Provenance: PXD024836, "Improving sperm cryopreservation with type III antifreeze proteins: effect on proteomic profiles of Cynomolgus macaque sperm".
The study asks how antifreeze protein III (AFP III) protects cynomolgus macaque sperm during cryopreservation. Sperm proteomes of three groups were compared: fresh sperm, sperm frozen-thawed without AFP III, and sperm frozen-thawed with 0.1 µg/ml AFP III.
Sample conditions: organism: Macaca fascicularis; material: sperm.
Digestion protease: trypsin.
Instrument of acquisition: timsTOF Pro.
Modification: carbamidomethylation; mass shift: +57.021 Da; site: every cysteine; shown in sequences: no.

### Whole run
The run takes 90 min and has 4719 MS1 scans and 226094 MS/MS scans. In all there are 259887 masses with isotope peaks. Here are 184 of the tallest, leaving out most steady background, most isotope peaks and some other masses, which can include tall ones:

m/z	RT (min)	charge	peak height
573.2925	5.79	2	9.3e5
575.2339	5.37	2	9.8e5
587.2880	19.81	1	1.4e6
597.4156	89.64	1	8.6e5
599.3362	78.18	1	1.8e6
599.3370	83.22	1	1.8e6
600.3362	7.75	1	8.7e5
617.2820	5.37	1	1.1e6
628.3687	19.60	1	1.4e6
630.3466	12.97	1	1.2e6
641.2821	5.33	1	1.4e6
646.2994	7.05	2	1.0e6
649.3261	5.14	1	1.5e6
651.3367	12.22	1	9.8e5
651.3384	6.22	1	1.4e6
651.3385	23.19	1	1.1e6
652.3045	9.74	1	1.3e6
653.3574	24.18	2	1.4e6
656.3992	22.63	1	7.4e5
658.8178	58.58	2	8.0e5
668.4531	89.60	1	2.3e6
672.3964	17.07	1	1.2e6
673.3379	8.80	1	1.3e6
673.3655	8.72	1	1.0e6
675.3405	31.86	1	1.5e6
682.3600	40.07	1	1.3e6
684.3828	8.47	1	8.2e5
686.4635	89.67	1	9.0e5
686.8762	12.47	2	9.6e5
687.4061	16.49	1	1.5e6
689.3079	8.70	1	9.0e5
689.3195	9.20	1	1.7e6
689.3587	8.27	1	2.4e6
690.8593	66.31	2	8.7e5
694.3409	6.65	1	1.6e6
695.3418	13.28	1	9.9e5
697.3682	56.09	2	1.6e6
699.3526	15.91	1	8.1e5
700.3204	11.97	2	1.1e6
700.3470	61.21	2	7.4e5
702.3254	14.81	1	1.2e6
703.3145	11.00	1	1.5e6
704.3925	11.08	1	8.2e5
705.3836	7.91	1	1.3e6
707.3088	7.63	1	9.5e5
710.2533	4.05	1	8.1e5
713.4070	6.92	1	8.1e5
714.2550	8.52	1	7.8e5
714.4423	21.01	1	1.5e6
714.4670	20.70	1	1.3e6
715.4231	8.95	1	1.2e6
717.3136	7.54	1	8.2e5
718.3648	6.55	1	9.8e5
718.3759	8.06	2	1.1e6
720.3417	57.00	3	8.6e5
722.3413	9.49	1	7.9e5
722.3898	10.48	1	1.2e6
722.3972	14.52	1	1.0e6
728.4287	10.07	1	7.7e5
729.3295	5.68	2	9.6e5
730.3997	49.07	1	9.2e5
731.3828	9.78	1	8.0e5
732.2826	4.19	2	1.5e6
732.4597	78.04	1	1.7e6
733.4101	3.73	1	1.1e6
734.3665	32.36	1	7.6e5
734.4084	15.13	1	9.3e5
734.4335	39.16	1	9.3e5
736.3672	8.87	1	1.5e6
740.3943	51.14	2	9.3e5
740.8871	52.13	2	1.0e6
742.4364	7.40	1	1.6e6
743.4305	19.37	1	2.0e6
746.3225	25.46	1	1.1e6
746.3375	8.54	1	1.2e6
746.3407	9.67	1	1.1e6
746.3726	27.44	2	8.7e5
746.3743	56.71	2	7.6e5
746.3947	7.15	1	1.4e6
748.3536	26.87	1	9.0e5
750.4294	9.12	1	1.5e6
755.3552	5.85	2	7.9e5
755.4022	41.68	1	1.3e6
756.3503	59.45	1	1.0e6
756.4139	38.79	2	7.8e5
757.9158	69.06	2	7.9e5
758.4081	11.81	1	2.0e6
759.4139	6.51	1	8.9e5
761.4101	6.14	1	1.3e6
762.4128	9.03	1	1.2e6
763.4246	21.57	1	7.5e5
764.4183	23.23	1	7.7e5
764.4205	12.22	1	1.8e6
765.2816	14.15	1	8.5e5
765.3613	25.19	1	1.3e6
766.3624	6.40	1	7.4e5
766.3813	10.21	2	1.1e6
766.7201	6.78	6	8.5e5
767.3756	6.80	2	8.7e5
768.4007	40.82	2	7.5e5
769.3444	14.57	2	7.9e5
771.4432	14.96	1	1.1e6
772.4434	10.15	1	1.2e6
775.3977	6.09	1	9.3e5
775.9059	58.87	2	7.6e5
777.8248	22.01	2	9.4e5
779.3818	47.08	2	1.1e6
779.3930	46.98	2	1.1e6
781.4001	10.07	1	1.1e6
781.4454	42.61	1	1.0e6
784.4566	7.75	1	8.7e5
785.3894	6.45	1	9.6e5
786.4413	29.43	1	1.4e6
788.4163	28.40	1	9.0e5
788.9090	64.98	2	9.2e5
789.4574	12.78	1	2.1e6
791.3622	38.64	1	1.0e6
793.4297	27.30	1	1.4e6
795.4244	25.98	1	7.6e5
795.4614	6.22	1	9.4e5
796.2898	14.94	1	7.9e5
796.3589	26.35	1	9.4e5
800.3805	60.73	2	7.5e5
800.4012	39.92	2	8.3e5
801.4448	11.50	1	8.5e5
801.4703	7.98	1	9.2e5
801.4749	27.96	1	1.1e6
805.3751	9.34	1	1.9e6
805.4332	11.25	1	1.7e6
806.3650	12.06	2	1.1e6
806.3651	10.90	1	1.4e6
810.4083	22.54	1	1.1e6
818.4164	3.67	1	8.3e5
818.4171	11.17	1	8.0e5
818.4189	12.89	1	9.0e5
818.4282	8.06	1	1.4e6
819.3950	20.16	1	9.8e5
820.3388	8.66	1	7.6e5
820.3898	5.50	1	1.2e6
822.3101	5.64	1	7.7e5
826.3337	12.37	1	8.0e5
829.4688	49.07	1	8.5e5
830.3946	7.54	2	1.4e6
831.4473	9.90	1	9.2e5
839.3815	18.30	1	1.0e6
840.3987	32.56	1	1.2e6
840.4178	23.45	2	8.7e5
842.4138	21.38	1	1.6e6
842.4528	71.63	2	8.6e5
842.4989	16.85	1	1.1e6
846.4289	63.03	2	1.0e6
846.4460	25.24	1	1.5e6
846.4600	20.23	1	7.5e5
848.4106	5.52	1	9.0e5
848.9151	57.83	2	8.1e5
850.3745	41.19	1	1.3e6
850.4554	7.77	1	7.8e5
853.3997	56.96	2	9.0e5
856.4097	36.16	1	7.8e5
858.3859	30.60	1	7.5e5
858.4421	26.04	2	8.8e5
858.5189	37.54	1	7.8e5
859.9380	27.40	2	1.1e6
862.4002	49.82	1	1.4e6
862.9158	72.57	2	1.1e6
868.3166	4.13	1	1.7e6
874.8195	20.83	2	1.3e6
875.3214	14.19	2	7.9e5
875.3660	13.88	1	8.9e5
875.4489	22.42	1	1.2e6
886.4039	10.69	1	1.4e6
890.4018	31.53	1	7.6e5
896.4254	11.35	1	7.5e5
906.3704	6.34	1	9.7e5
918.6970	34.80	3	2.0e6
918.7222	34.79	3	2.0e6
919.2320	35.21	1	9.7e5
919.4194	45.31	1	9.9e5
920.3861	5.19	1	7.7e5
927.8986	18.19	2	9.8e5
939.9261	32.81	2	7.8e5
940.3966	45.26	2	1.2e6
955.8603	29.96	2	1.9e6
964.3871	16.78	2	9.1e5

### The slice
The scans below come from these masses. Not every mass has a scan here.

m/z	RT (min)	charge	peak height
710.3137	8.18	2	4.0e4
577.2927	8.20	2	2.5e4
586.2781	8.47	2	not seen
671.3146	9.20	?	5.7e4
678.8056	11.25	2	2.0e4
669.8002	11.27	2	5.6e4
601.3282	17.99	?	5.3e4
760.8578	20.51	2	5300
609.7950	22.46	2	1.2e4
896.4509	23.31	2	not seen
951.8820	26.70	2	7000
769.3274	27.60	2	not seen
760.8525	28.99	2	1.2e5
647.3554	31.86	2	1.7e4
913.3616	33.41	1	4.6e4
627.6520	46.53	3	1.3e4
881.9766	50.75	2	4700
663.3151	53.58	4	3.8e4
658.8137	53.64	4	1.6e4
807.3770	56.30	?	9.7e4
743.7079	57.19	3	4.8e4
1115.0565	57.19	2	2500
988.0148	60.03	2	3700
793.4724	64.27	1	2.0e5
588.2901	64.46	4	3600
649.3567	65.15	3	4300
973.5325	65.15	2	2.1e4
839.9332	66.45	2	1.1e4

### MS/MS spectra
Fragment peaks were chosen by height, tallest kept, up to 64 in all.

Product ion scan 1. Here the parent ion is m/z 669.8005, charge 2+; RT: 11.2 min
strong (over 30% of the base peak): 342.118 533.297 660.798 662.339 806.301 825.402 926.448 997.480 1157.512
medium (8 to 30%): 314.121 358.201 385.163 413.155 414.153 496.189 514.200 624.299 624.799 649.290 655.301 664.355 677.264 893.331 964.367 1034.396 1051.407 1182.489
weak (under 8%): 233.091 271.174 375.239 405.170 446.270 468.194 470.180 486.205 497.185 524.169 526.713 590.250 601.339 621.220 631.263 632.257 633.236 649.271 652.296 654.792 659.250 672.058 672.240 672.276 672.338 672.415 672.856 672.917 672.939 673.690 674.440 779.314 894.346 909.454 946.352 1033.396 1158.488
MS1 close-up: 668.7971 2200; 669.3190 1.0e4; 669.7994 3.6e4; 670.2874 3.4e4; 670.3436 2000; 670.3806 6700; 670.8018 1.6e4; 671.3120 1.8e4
Fragment assignments: no ion series assigned
Putative IDs: unidentified

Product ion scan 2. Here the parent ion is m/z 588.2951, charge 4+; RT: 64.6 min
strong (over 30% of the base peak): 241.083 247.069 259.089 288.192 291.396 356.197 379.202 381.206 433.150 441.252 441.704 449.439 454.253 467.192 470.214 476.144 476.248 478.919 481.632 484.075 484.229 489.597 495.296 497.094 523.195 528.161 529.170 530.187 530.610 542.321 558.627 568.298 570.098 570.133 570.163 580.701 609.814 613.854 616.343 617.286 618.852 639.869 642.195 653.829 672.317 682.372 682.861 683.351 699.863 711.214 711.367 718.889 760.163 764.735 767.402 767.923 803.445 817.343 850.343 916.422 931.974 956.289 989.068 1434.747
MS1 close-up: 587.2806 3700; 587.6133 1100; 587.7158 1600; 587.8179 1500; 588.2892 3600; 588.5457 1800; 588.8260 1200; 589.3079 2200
Fragment assignments:
y7^2+	454.253
y9^2+ +LD	568.298
y9^3+	379.202
y11^2+ +EV	682.372
y12 +A	1434.747
y12^3+	478.919
y13^2+ +V	767.402
y16^2+ +EEA	931.974
b6	617.286
b8 +EA	817.343
b9 +V	916.422
b5-H2O	470.214
Putative IDs:
1. SDTALEEAVAEVLDHRPIEQK (confidence 0.90)

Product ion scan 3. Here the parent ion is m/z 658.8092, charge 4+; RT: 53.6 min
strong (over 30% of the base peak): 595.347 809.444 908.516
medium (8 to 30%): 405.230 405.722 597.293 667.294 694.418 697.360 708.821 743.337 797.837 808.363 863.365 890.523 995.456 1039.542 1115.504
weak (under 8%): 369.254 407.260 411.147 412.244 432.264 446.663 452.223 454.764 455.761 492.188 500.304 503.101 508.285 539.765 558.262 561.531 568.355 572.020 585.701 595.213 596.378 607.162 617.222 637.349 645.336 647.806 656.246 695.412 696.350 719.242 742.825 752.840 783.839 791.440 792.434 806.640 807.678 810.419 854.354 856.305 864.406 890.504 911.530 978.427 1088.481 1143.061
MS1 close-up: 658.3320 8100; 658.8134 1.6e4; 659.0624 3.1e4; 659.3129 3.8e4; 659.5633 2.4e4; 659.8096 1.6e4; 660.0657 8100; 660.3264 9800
Fragment assignments:
y3 +FLK	407.260
y5 +ET	637.349
y8 +DNE	995.456
b3 +LVR	369.254
b5 +PE	595.347
b6 +V	694.418
b7 +D	809.444
b7^2+	405.230
b8 +V	908.516
b8^2+	454.764
b9 +M	1039.542
y8-NH3	978.427
y9-NH3	1115.504
y9-NH3^2+	558.262
y11-NH3^2+	667.294
y12-NH3^2+	708.821
y14-NH3^2+	854.354
b7-H2O	791.440
b7-NH3	792.434
b8-H2O	890.504
Putative IDs:
1. LVRPEVDVMCT[Dehydrated]AFHDNEETFLK (confidence 0.35)

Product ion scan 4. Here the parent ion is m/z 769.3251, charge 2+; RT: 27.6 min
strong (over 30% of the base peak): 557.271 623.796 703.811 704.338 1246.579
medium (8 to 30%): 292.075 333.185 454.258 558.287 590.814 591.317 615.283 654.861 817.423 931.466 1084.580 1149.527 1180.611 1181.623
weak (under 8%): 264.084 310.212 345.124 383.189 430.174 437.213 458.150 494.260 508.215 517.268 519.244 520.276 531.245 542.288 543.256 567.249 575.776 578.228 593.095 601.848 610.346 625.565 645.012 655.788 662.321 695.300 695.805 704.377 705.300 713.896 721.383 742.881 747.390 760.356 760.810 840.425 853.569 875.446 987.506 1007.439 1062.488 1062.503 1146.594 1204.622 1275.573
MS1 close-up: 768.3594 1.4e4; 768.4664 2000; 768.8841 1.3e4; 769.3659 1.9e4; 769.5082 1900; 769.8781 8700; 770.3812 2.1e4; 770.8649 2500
Fragment assignments:
y3 +GTR	333.185
y5 +SH	557.271
y6 +F	704.338
y7 +L	817.423
y8 +N	931.466
y9 +M	1062.503
y10 +S	1149.527
y11 +P	1246.579
y11^2+	623.796
y12^2+ +C	703.811
b2 +MC	292.075
y11-NH3^2+	615.283
y12-NH3^2+	695.300
b4-H2O	458.150
a2	264.084
precursor-NH3^2+	760.810
int PSMNL	543.256
y12-NH3^2+ 13C	695.805
Putative IDs:
1. MCPSMNLFSHGTR (confidence 0.99)

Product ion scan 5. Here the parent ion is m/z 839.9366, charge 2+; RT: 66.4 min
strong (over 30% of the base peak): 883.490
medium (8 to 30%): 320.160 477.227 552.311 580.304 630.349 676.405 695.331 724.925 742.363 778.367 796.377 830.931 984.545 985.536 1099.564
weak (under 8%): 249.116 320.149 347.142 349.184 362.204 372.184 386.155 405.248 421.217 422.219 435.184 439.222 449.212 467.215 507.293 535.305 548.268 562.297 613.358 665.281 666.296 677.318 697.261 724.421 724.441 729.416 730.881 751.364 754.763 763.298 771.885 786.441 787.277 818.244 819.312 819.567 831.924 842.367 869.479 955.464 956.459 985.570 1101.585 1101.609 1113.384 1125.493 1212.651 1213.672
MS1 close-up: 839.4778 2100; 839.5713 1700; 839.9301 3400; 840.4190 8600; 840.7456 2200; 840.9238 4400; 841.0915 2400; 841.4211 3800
Fragment assignments:
y5	630.349
y6 +V	729.416
y7 +G	786.441
y8 +P	883.490
y9 +T	984.545
y10 +D	1099.564
y11 +L	1212.651
y13^2+ +TF	730.881
b3 +FAT	320.160
b5 +FL	580.304
b6 +D	695.331
b7 +T	796.377
b4-H2O	449.212
b5-H2O	562.297
b6-H2O	677.318
b7-H2O	778.367
a5	552.311
precursor-H2O^2+	830.931
int TFL	362.204
int TFLD	477.227
Putative IDs:
1. FATFLDTPGVENLVR (confidence 0.99)

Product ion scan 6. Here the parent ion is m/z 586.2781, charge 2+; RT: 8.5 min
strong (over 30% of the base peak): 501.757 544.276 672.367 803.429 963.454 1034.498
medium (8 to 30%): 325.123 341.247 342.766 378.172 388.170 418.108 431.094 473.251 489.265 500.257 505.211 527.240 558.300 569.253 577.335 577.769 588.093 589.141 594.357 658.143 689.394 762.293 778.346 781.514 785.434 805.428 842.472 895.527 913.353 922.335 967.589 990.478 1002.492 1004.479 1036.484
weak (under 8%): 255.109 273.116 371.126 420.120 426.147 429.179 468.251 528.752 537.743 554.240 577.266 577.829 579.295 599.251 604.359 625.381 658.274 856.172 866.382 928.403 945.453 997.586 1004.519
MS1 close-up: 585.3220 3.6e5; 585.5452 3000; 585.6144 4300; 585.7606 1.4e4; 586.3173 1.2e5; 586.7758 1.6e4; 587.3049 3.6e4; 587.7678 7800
Fragment assignments:
y4	489.265
y6 +SL	689.394
y8 +GG	803.429
y9 +C	963.454
y10 +A	1034.498
b4	426.147
y6-NH3	672.367
y8-H2O	785.434
y9-H2O	945.453
b8-H2O	778.346
precursor-H2O^2+	577.266
precursor-NH3^2+	577.769
Putative IDs:
1. HACGGSLLNSR (confidence 0.99)

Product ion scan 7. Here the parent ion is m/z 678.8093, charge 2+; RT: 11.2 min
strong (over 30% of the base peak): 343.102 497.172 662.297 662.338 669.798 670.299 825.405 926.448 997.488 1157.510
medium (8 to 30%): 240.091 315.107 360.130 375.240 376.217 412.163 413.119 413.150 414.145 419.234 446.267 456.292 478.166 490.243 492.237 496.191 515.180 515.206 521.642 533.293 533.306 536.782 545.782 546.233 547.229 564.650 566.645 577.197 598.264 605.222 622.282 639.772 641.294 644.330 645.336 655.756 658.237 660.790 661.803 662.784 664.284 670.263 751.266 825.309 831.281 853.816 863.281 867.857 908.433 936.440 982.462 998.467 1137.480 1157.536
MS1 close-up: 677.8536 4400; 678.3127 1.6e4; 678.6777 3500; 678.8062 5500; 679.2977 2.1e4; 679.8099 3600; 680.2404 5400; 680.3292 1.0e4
Fragment assignments:
y3 +SLR	375.240
y4 +A	446.267
y5 +S	533.306
y6 +E	662.338
y7 +Y	825.405
y8 +T	926.448
y9 +A	997.488
y10 +C	1157.536
b3 +QAC	360.130
y6-H2O	644.330
y8-H2O	908.433
y9-H2O^2+	490.243
b3-NH3	343.102
b4-H2O	413.150
b4-NH3	414.145
b5-NH3	515.180
precursor-H2O^2+	669.798
precursor-NH3^2+	670.299
Putative IDs:
1. QACATYESASLR (confidence 0.99)

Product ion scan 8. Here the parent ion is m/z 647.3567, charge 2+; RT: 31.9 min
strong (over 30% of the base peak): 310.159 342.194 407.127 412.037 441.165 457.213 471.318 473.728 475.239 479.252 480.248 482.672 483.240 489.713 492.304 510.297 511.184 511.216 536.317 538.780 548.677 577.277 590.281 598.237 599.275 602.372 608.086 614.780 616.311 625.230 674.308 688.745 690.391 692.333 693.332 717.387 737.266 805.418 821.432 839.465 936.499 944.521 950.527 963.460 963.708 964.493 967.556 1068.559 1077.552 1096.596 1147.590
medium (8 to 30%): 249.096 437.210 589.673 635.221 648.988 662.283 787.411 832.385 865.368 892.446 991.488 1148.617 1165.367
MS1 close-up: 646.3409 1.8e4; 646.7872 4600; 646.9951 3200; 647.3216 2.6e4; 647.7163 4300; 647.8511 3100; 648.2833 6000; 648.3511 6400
Fragment assignments:
y6	602.372
y9 +HLD	967.556
b6	692.333
b7 +I	805.418
b8 +S	892.446
b10^2+ +AL	538.780
b11 +A	1147.590
y9-NH3	950.527
b7-H2O	787.411
b9-NH3^2+	473.728
Putative IDs:
1. PTQHLDISALAK (confidence 0.60)

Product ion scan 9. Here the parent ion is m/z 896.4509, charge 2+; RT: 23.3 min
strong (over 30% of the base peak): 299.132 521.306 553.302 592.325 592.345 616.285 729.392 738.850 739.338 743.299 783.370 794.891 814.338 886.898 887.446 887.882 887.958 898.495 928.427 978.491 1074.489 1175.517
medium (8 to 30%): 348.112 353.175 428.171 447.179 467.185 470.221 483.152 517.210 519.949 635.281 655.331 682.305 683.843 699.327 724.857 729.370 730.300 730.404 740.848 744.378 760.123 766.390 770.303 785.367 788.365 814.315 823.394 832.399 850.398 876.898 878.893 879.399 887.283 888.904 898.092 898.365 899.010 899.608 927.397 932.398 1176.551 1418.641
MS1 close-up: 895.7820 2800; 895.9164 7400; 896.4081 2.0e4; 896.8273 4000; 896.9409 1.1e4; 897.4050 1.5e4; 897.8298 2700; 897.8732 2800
Fragment assignments:
y5	521.306
y6 +A	592.345
y7 +H	729.392
y17^2+	783.370
b9	766.390
b17^2+	794.891
b18^2+ +G	823.394
precursor-H2O^2+	887.446
precursor-NH3^2+	887.958
Putative IDs:
1. LLSGGGSGHEPAHAGFIGK (confidence 0.70)

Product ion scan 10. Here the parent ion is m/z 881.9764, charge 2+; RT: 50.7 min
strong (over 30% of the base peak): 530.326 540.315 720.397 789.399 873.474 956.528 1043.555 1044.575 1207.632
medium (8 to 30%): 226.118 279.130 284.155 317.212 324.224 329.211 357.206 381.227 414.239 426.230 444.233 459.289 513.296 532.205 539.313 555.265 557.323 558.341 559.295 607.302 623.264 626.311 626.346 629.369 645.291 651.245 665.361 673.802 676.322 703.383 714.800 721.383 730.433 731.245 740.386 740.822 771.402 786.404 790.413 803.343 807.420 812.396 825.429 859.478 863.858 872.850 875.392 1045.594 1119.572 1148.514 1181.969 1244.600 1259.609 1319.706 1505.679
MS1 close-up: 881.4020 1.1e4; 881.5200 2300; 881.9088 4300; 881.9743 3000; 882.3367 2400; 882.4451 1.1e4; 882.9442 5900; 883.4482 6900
Fragment assignments:
y5	530.326
y7 +SI	730.433
y8 +E	859.478
y9 +P	956.528
y10 +S	1043.555
y12 +LY	1319.706
y16^2+	825.429
b4	357.206
b5 +S	444.233
b6 +L	557.323
b7 +Y	720.397
b8 +S	807.420
y5-NH3	513.296
b5-H2O	426.230
b6-H2O	539.313
b8-H2O	789.399
precursor-NH3^2+	873.474
int PESIQA	626.311
Putative IDs:
1. IAATSLYSPESIQAIAK (confidence 0.99)

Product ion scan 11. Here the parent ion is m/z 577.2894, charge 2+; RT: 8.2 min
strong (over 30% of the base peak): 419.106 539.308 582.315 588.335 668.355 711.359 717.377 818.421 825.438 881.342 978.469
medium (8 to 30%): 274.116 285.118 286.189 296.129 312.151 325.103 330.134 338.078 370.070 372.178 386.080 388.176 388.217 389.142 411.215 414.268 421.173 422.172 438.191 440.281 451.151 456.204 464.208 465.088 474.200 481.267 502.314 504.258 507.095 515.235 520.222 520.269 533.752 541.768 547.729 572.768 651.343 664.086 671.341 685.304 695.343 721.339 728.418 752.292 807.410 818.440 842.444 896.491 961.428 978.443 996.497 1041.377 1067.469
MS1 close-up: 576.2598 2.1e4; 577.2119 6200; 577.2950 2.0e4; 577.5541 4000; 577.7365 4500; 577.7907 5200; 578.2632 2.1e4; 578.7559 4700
Fragment assignments:
y3 +K[Carbamyl]YK	481.267
y4 +T	582.315
y5 +E	711.359
y9^2+	541.768
b4	330.134
y6-NH3	807.410
y8-NH3	978.469
Putative IDs:
1. ASGNLETK[Carbamyl]YK (confidence 0.35)
2. ASGNLETKYK[Carbamyl] (confidence 0.05)

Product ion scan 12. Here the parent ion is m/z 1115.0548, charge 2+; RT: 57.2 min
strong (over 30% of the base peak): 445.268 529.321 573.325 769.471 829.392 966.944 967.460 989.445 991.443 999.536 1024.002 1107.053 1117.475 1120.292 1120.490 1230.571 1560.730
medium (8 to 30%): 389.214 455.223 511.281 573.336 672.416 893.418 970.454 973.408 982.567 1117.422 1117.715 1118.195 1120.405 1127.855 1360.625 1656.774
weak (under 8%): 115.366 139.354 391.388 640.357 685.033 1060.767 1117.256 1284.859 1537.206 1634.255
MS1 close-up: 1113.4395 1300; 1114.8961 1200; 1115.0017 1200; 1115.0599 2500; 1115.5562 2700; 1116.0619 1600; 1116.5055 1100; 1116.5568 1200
Fragment assignments:
y8	989.445
y9 +Q	1117.475
y10 +L	1230.571
y14	1656.774
b4	445.268
b5 +Q	573.336
b7 +PV	769.471
b9 +TE	999.536
Putative IDs:
1. ALLFQPVTELQGQTDFEHR (confidence 0.45)

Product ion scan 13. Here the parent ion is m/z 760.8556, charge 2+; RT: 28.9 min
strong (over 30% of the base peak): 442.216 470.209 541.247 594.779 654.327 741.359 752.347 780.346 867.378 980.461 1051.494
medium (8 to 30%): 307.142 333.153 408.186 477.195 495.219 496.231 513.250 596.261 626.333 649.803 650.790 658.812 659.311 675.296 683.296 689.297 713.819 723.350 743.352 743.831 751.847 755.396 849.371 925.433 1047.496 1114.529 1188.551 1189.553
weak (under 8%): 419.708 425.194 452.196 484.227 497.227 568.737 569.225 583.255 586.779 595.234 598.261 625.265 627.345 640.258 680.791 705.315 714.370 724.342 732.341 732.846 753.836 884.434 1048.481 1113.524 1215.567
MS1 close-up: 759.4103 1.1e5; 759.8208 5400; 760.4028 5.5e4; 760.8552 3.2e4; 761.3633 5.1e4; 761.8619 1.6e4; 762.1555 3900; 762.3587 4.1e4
Fragment assignments:
y2 +CK	307.142
y3 +T	408.186
y4 +S	495.219
y5 +T	596.261
y6 +S	683.296
y7 +P	780.346
y8 +S	867.378
y9 +L	980.461
y10 +A	1051.494
y11 +H	1188.551
y11^2+	594.779
y12^2+ +Q	658.812
y13^2+ +F	732.341
b3 +GFQ	333.153
b4 +H	470.209
b5 +A	541.247
b6 +L	654.327
b7 +S	741.359
b8^2+ +P	419.708
b9 +S	925.433
b11 +TS	1113.524
y8-H2O	849.371
y8-H2O^2+	425.194
y12-H2O^2+	649.803
b4-H2O	452.196
b7-H2O	723.350
b7-NH3	724.342
a4	442.216
a5	513.250
a6	626.333
precursor-H2O^2+	751.847
precursor-NH3^2+	752.347
int FQHA	484.227
y12^2+ 13C	659.311
y13^2+ 13C	732.846
y11 13C	1189.553
Putative IDs:
1. GFQHALSPSTSTCK (confidence 0.99)

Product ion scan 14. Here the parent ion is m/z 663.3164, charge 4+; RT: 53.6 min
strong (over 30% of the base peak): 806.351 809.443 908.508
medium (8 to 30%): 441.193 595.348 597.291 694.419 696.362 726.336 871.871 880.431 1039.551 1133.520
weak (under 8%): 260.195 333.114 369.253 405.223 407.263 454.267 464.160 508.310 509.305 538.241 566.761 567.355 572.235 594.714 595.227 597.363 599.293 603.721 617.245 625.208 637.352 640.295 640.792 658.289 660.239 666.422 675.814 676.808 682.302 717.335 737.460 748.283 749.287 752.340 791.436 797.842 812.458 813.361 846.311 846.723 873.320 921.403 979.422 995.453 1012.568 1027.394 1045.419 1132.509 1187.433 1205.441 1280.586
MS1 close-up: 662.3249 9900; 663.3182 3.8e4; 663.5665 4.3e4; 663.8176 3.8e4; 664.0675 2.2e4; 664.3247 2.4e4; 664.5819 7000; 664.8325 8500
Fragment assignments:
y2 +LK	260.195
y3 +F	407.263
y4 +T	508.310
y5 +E	637.352
y7 +NE	880.431
y8 +D	995.453
y9 +H	1132.509
y9^2+	566.761
y10^2+ +F	640.295
y11^2+ +A	675.814
y12^2+ +T	726.336
y13^2+ +C	806.351
y14^2+ +M	871.871
y15^2+ +V	921.403
y20^3+	813.361
b3 +LVR	369.253
b5 +PE	595.348
b6 +V	694.419
b7 +D	809.443
b7^2+	405.223
b8 +V	908.508
b9 +M	1039.551
y12-H2O^2+	717.335
y13-NH3^2+	797.842
b7-H2O	791.436
a5	567.355
a6	666.422
int PEVD	441.193
int MCTA	464.160
y10^2+ 13C	640.792
y9 13C	1133.520
Putative IDs:
1. LVRPEVDVMCTAFHDNEETFLK (confidence 0.99)

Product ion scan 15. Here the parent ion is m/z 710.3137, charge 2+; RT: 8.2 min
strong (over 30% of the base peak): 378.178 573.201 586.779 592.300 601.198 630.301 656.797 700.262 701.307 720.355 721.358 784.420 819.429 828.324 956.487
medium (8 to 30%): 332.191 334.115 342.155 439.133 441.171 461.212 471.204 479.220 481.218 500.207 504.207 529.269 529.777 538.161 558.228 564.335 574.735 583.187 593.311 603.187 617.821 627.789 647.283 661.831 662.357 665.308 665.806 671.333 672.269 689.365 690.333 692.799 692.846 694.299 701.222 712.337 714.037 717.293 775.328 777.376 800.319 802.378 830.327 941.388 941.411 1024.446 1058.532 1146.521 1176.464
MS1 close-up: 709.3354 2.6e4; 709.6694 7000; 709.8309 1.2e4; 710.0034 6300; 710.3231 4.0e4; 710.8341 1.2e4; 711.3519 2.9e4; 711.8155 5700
Fragment assignments:
y3 +CAK	378.178
y4 +T	479.220
y5 +L	592.300
y6 +Q	720.355
y7 +V	819.429
y8 +H	956.487
y9^2+ +T	529.269
y10^2+ +D	586.779
y11^2+ +S	630.301
b5	601.198
b6 +V	700.262
b7 +Q	828.324
b8 +L	941.411
b8^2+	471.204
y4-H2O	461.212
b5-H2O	583.187
b9-H2O	1024.446
a5	573.201
a6	672.269
precursor-H2O^2+	701.307
Putative IDs:
1. CSDTHVQLTCAK (confidence 0.99)

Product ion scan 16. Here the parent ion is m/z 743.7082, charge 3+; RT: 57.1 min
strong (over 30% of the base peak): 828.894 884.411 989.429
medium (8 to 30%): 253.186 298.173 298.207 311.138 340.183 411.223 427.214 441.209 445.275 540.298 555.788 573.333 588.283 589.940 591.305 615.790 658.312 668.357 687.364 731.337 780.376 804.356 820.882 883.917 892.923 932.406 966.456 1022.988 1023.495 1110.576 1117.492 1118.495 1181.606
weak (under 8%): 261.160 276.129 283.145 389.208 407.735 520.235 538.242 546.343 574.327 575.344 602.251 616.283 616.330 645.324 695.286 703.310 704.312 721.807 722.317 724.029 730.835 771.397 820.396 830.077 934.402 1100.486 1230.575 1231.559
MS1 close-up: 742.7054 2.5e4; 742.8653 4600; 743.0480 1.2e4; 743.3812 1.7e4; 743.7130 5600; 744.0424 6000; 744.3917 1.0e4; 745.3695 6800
Fragment assignments:
y4	588.283
y5 +D	703.310
y6 +T	804.356
y7 +Q	932.406
y8 +G	989.429
y9 +Q	1117.492
y10 +L	1230.575
y10^2+	615.790
y12^2+ +TE	730.835
y13^2+ +V	780.376
y14^2+ +P	828.894
y15^2+ +Q	892.923
y16^2+ +F	966.456
y17^2+ +L	1022.988
b3 +ALL	298.207
b4 +F	445.275
b5 +Q	573.333
y12-NH3^2+	722.317
y15-H2O^2+	883.917
y15-NH3^2+	884.411
int FQ	276.129
int PVT	298.173
int PVTE	427.214
int PVTEL	540.298
int PVTELQ	668.357
y9 13C	1118.495
Putative IDs:
1. ALLFQPVTELQGQTDFEHR (confidence 0.99)

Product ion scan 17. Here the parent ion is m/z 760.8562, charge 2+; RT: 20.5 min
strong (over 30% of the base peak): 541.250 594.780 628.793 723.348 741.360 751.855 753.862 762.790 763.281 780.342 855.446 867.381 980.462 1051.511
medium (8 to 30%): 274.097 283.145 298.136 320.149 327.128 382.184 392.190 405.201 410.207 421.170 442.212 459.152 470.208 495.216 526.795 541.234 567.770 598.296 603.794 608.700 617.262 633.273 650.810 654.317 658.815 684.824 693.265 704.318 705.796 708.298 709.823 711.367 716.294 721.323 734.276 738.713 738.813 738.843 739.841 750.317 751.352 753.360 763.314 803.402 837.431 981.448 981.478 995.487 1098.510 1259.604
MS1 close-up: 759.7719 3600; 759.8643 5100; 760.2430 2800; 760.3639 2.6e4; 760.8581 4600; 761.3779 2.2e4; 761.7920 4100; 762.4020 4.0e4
The same precursor as scan 13, but 8 min earlier. Shared peaks include that scan's b7, y4, y7, y8, y9, y10, y11^2+ and y12^2+.
Fragment assignments:
y4	495.216
y7 +PST	780.342
y8 +S	867.381
y9 +L	980.462
y10 +A	1051.511
y11^2+ +H	594.780
y12^2+ +Q	658.815
b4	470.208
b5 +A	541.250
b6 +L	654.317
b7 +S	741.360
y7-NH3	763.314
b7-H2O	723.348
a4	442.212
precursor-H2O^2+	751.855
Putative IDs:
1. GFQHALSPSTSTCK (confidence 0.99)

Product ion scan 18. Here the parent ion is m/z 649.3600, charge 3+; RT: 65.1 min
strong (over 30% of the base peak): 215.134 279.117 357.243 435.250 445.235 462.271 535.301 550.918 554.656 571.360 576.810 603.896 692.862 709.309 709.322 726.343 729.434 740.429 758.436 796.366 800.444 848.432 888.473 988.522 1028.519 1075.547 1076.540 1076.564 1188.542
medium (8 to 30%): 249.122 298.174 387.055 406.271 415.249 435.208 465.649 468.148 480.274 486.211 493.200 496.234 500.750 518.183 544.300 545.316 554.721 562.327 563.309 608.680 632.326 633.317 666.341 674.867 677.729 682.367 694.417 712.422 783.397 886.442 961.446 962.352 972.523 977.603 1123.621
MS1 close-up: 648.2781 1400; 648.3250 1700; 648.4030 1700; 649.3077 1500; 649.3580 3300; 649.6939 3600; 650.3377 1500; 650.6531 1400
Fragment assignments:
y3 +PLK	357.243
y7	800.444
y9 +TS	988.522
y10 +S	1075.547
b2 +TL	215.134
b5 +TFV	562.327
b7 +PV	758.436
b3-H2O	298.174
b4-H2O	445.235
b5-H2O	544.300
b7-H2O	740.429
Putative IDs:
1. TLTFVPVISTSETNVPLK (confidence 0.90)

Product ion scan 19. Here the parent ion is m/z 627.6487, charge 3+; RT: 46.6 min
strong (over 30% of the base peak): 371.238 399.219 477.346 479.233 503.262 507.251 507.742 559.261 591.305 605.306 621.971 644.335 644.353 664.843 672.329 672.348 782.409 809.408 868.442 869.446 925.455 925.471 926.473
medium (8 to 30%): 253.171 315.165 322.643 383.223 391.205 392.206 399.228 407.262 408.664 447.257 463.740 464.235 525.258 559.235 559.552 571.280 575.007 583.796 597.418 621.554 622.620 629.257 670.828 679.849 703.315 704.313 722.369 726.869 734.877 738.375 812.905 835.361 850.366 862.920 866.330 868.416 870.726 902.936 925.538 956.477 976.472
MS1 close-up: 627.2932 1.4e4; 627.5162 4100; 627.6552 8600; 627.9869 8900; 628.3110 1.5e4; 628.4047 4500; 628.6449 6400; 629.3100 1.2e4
Fragment assignments:
y5	525.258
y6 +F	672.329
y8 +PV	868.442
y9 +G	925.471
y15^2+	862.920
b3 +RLE	399.228
b4 +C	559.261
b5 +I	672.348
b6 +H	809.408
b7 +F	956.477
b8^2+ +G	507.251
b10^2+ +PV	605.306
a3	371.238
a5	644.353
precursor-NH3^3+	621.971
y8 13C	869.446
y9 13C	926.473
Putative IDs:
1. RLECIHFGPVFFGSSK (confidence 0.99)

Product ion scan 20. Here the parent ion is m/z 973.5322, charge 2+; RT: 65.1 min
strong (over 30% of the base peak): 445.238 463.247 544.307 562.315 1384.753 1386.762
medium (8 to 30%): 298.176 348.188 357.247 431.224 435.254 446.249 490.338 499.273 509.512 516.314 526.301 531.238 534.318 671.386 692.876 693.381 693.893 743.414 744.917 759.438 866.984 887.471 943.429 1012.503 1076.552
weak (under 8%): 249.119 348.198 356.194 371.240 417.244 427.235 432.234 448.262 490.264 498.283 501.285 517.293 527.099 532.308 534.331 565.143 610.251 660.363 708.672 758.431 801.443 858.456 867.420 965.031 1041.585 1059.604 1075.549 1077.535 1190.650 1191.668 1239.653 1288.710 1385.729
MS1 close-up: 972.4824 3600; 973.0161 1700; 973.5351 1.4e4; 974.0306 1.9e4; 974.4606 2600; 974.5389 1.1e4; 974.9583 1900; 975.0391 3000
Same neutral mass as scan 18, at another charge and at about the same time. The peaks in common include that scan's b5, b7, y3 and y10.
Fragment assignments:
y3 +PLK	357.247
y8	887.471
y10 +ST	1075.549
y13 +PVI	1384.753
y13^2+	692.876
b4	463.247
b5 +V	562.315
b7 +PV	758.431
b10 +IST	1059.604
b3-H2O	298.176
b4-H2O	445.238
b5-H2O	544.307
b10-H2O	1041.585
a4	435.254
a5	534.318
precursor-NH3^2+	965.031
int TF	249.119
int TFV	348.188
int PVIST	498.283
y13^2+ 13C	693.381
Putative IDs:
1. TLTFVPVISTSETNVPLK (confidence 0.80)

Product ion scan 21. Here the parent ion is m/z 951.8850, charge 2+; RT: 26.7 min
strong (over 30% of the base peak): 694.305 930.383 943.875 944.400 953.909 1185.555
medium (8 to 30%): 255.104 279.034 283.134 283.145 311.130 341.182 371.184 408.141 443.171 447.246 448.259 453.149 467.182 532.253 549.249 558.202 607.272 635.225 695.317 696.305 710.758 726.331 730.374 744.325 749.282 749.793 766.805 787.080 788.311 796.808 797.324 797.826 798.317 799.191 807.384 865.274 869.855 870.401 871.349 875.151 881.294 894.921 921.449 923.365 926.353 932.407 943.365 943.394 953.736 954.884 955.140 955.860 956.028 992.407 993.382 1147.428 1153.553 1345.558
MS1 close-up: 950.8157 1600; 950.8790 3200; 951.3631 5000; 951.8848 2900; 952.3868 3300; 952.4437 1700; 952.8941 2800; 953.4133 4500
Fragment assignments:
y7	921.449
y9 +YT	1185.555
b4	558.202
b6 +CY	881.294
y12-NH3^2+	788.311
y13-NH3^2+	869.855
a2	283.145
a3	443.171
Putative IDs:
1. FYCSCYTNLSCKEK[Carbamyl] (confidence 0.20)
2. FYCSCYTNLSCK[Carbamyl]EK (confidence 0.20)

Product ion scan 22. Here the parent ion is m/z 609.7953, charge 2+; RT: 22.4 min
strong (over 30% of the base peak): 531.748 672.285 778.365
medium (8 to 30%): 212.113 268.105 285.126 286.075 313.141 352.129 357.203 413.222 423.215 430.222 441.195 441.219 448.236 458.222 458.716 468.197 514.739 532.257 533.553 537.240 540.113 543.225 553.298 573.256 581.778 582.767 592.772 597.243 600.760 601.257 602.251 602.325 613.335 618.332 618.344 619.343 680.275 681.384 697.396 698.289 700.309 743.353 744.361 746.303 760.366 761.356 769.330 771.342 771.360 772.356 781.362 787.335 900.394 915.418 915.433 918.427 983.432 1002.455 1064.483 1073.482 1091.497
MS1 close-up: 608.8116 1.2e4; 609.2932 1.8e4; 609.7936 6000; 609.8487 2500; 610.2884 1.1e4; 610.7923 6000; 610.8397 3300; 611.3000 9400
Fragment assignments:
y4	448.236
y6 +AV	618.344
y7 +C	778.365
y8 +H	915.433
y8^2+	458.222
y9^2+ +F	531.748
b4	441.219
b5 +C	601.257
b6 +A	672.285
b7 +V	771.360
b8 +E	900.394
y4-H2O	430.222
y7-H2O	760.366
y7-NH3	761.356
b4-H2O	423.215
b9-H2O	983.432
a5	573.256
int HCAV	468.197
Putative IDs:
1. GVFHCAVETAK (confidence 0.99)

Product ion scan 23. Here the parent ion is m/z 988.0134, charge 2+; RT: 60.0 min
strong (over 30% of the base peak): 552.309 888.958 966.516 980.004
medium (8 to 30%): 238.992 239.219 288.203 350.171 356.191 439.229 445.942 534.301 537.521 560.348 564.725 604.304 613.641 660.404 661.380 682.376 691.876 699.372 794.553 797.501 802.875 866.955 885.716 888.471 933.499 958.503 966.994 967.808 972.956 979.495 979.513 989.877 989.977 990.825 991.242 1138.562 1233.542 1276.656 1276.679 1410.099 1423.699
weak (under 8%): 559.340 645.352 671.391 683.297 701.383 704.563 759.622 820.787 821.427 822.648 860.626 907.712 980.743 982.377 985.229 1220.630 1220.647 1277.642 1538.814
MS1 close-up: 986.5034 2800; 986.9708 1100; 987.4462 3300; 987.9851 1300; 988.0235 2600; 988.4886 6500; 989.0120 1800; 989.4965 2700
Fragment assignments:
y2 +LR	288.203
y6	660.404
y11	1276.679
b4	439.229
b5 +L	552.309
b6 +F	699.372
b5-H2O	534.301
a6	671.391
precursor-NH3^2+	979.513
Putative IDs:
1. SLHTLFGDK[Carbamyl]LCTVATLR (confidence 0.35)

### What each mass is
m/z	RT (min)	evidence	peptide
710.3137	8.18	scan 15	CSDTHVQLTCAK
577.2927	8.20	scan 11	ASGNLETK[Carbamyl]YK (only a guess)
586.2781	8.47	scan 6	HACGGSLLNSR
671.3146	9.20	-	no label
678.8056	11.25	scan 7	QACATYESASLR
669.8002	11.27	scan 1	no label
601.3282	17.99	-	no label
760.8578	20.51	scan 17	GFQHALSPSTSTCK
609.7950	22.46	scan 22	GVFHCAVETAK
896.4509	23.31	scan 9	LLSGGGSGHEPAHAGFIGK (uncertain)
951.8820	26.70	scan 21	FYCSCYTNLSCKEK[Carbamyl] (only a guess)
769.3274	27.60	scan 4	MCPSMNLFSHGTR
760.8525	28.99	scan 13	GFQHALSPSTSTCK
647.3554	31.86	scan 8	PTQHLDISALAK (uncertain)
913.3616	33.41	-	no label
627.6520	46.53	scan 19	RLECIHFGPVFFGSSK
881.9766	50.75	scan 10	IAATSLYSPESIQAIAK
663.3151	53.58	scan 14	LVRPEVDVMCTAFHDNEETFLK
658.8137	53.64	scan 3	LVRPEVDVMCT[Dehydrated]AFHDNEETFLK (only a guess)
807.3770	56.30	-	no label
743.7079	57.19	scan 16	ALLFQPVTELQGQTDFEHR
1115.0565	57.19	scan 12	ALLFQPVTELQGQTDFEHR (only a guess)
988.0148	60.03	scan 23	SLHTLFGDK[Carbamyl]LCTVATLR (only a guess)
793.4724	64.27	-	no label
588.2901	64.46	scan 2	SDTALEEAVAEVLDHRPIEQK
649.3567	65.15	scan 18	TLTFVPVISTSETNVPLK
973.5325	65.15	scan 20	TLTFVPVISTSETNVPLK (uncertain)
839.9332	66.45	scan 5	FATFLDTPGVENLVR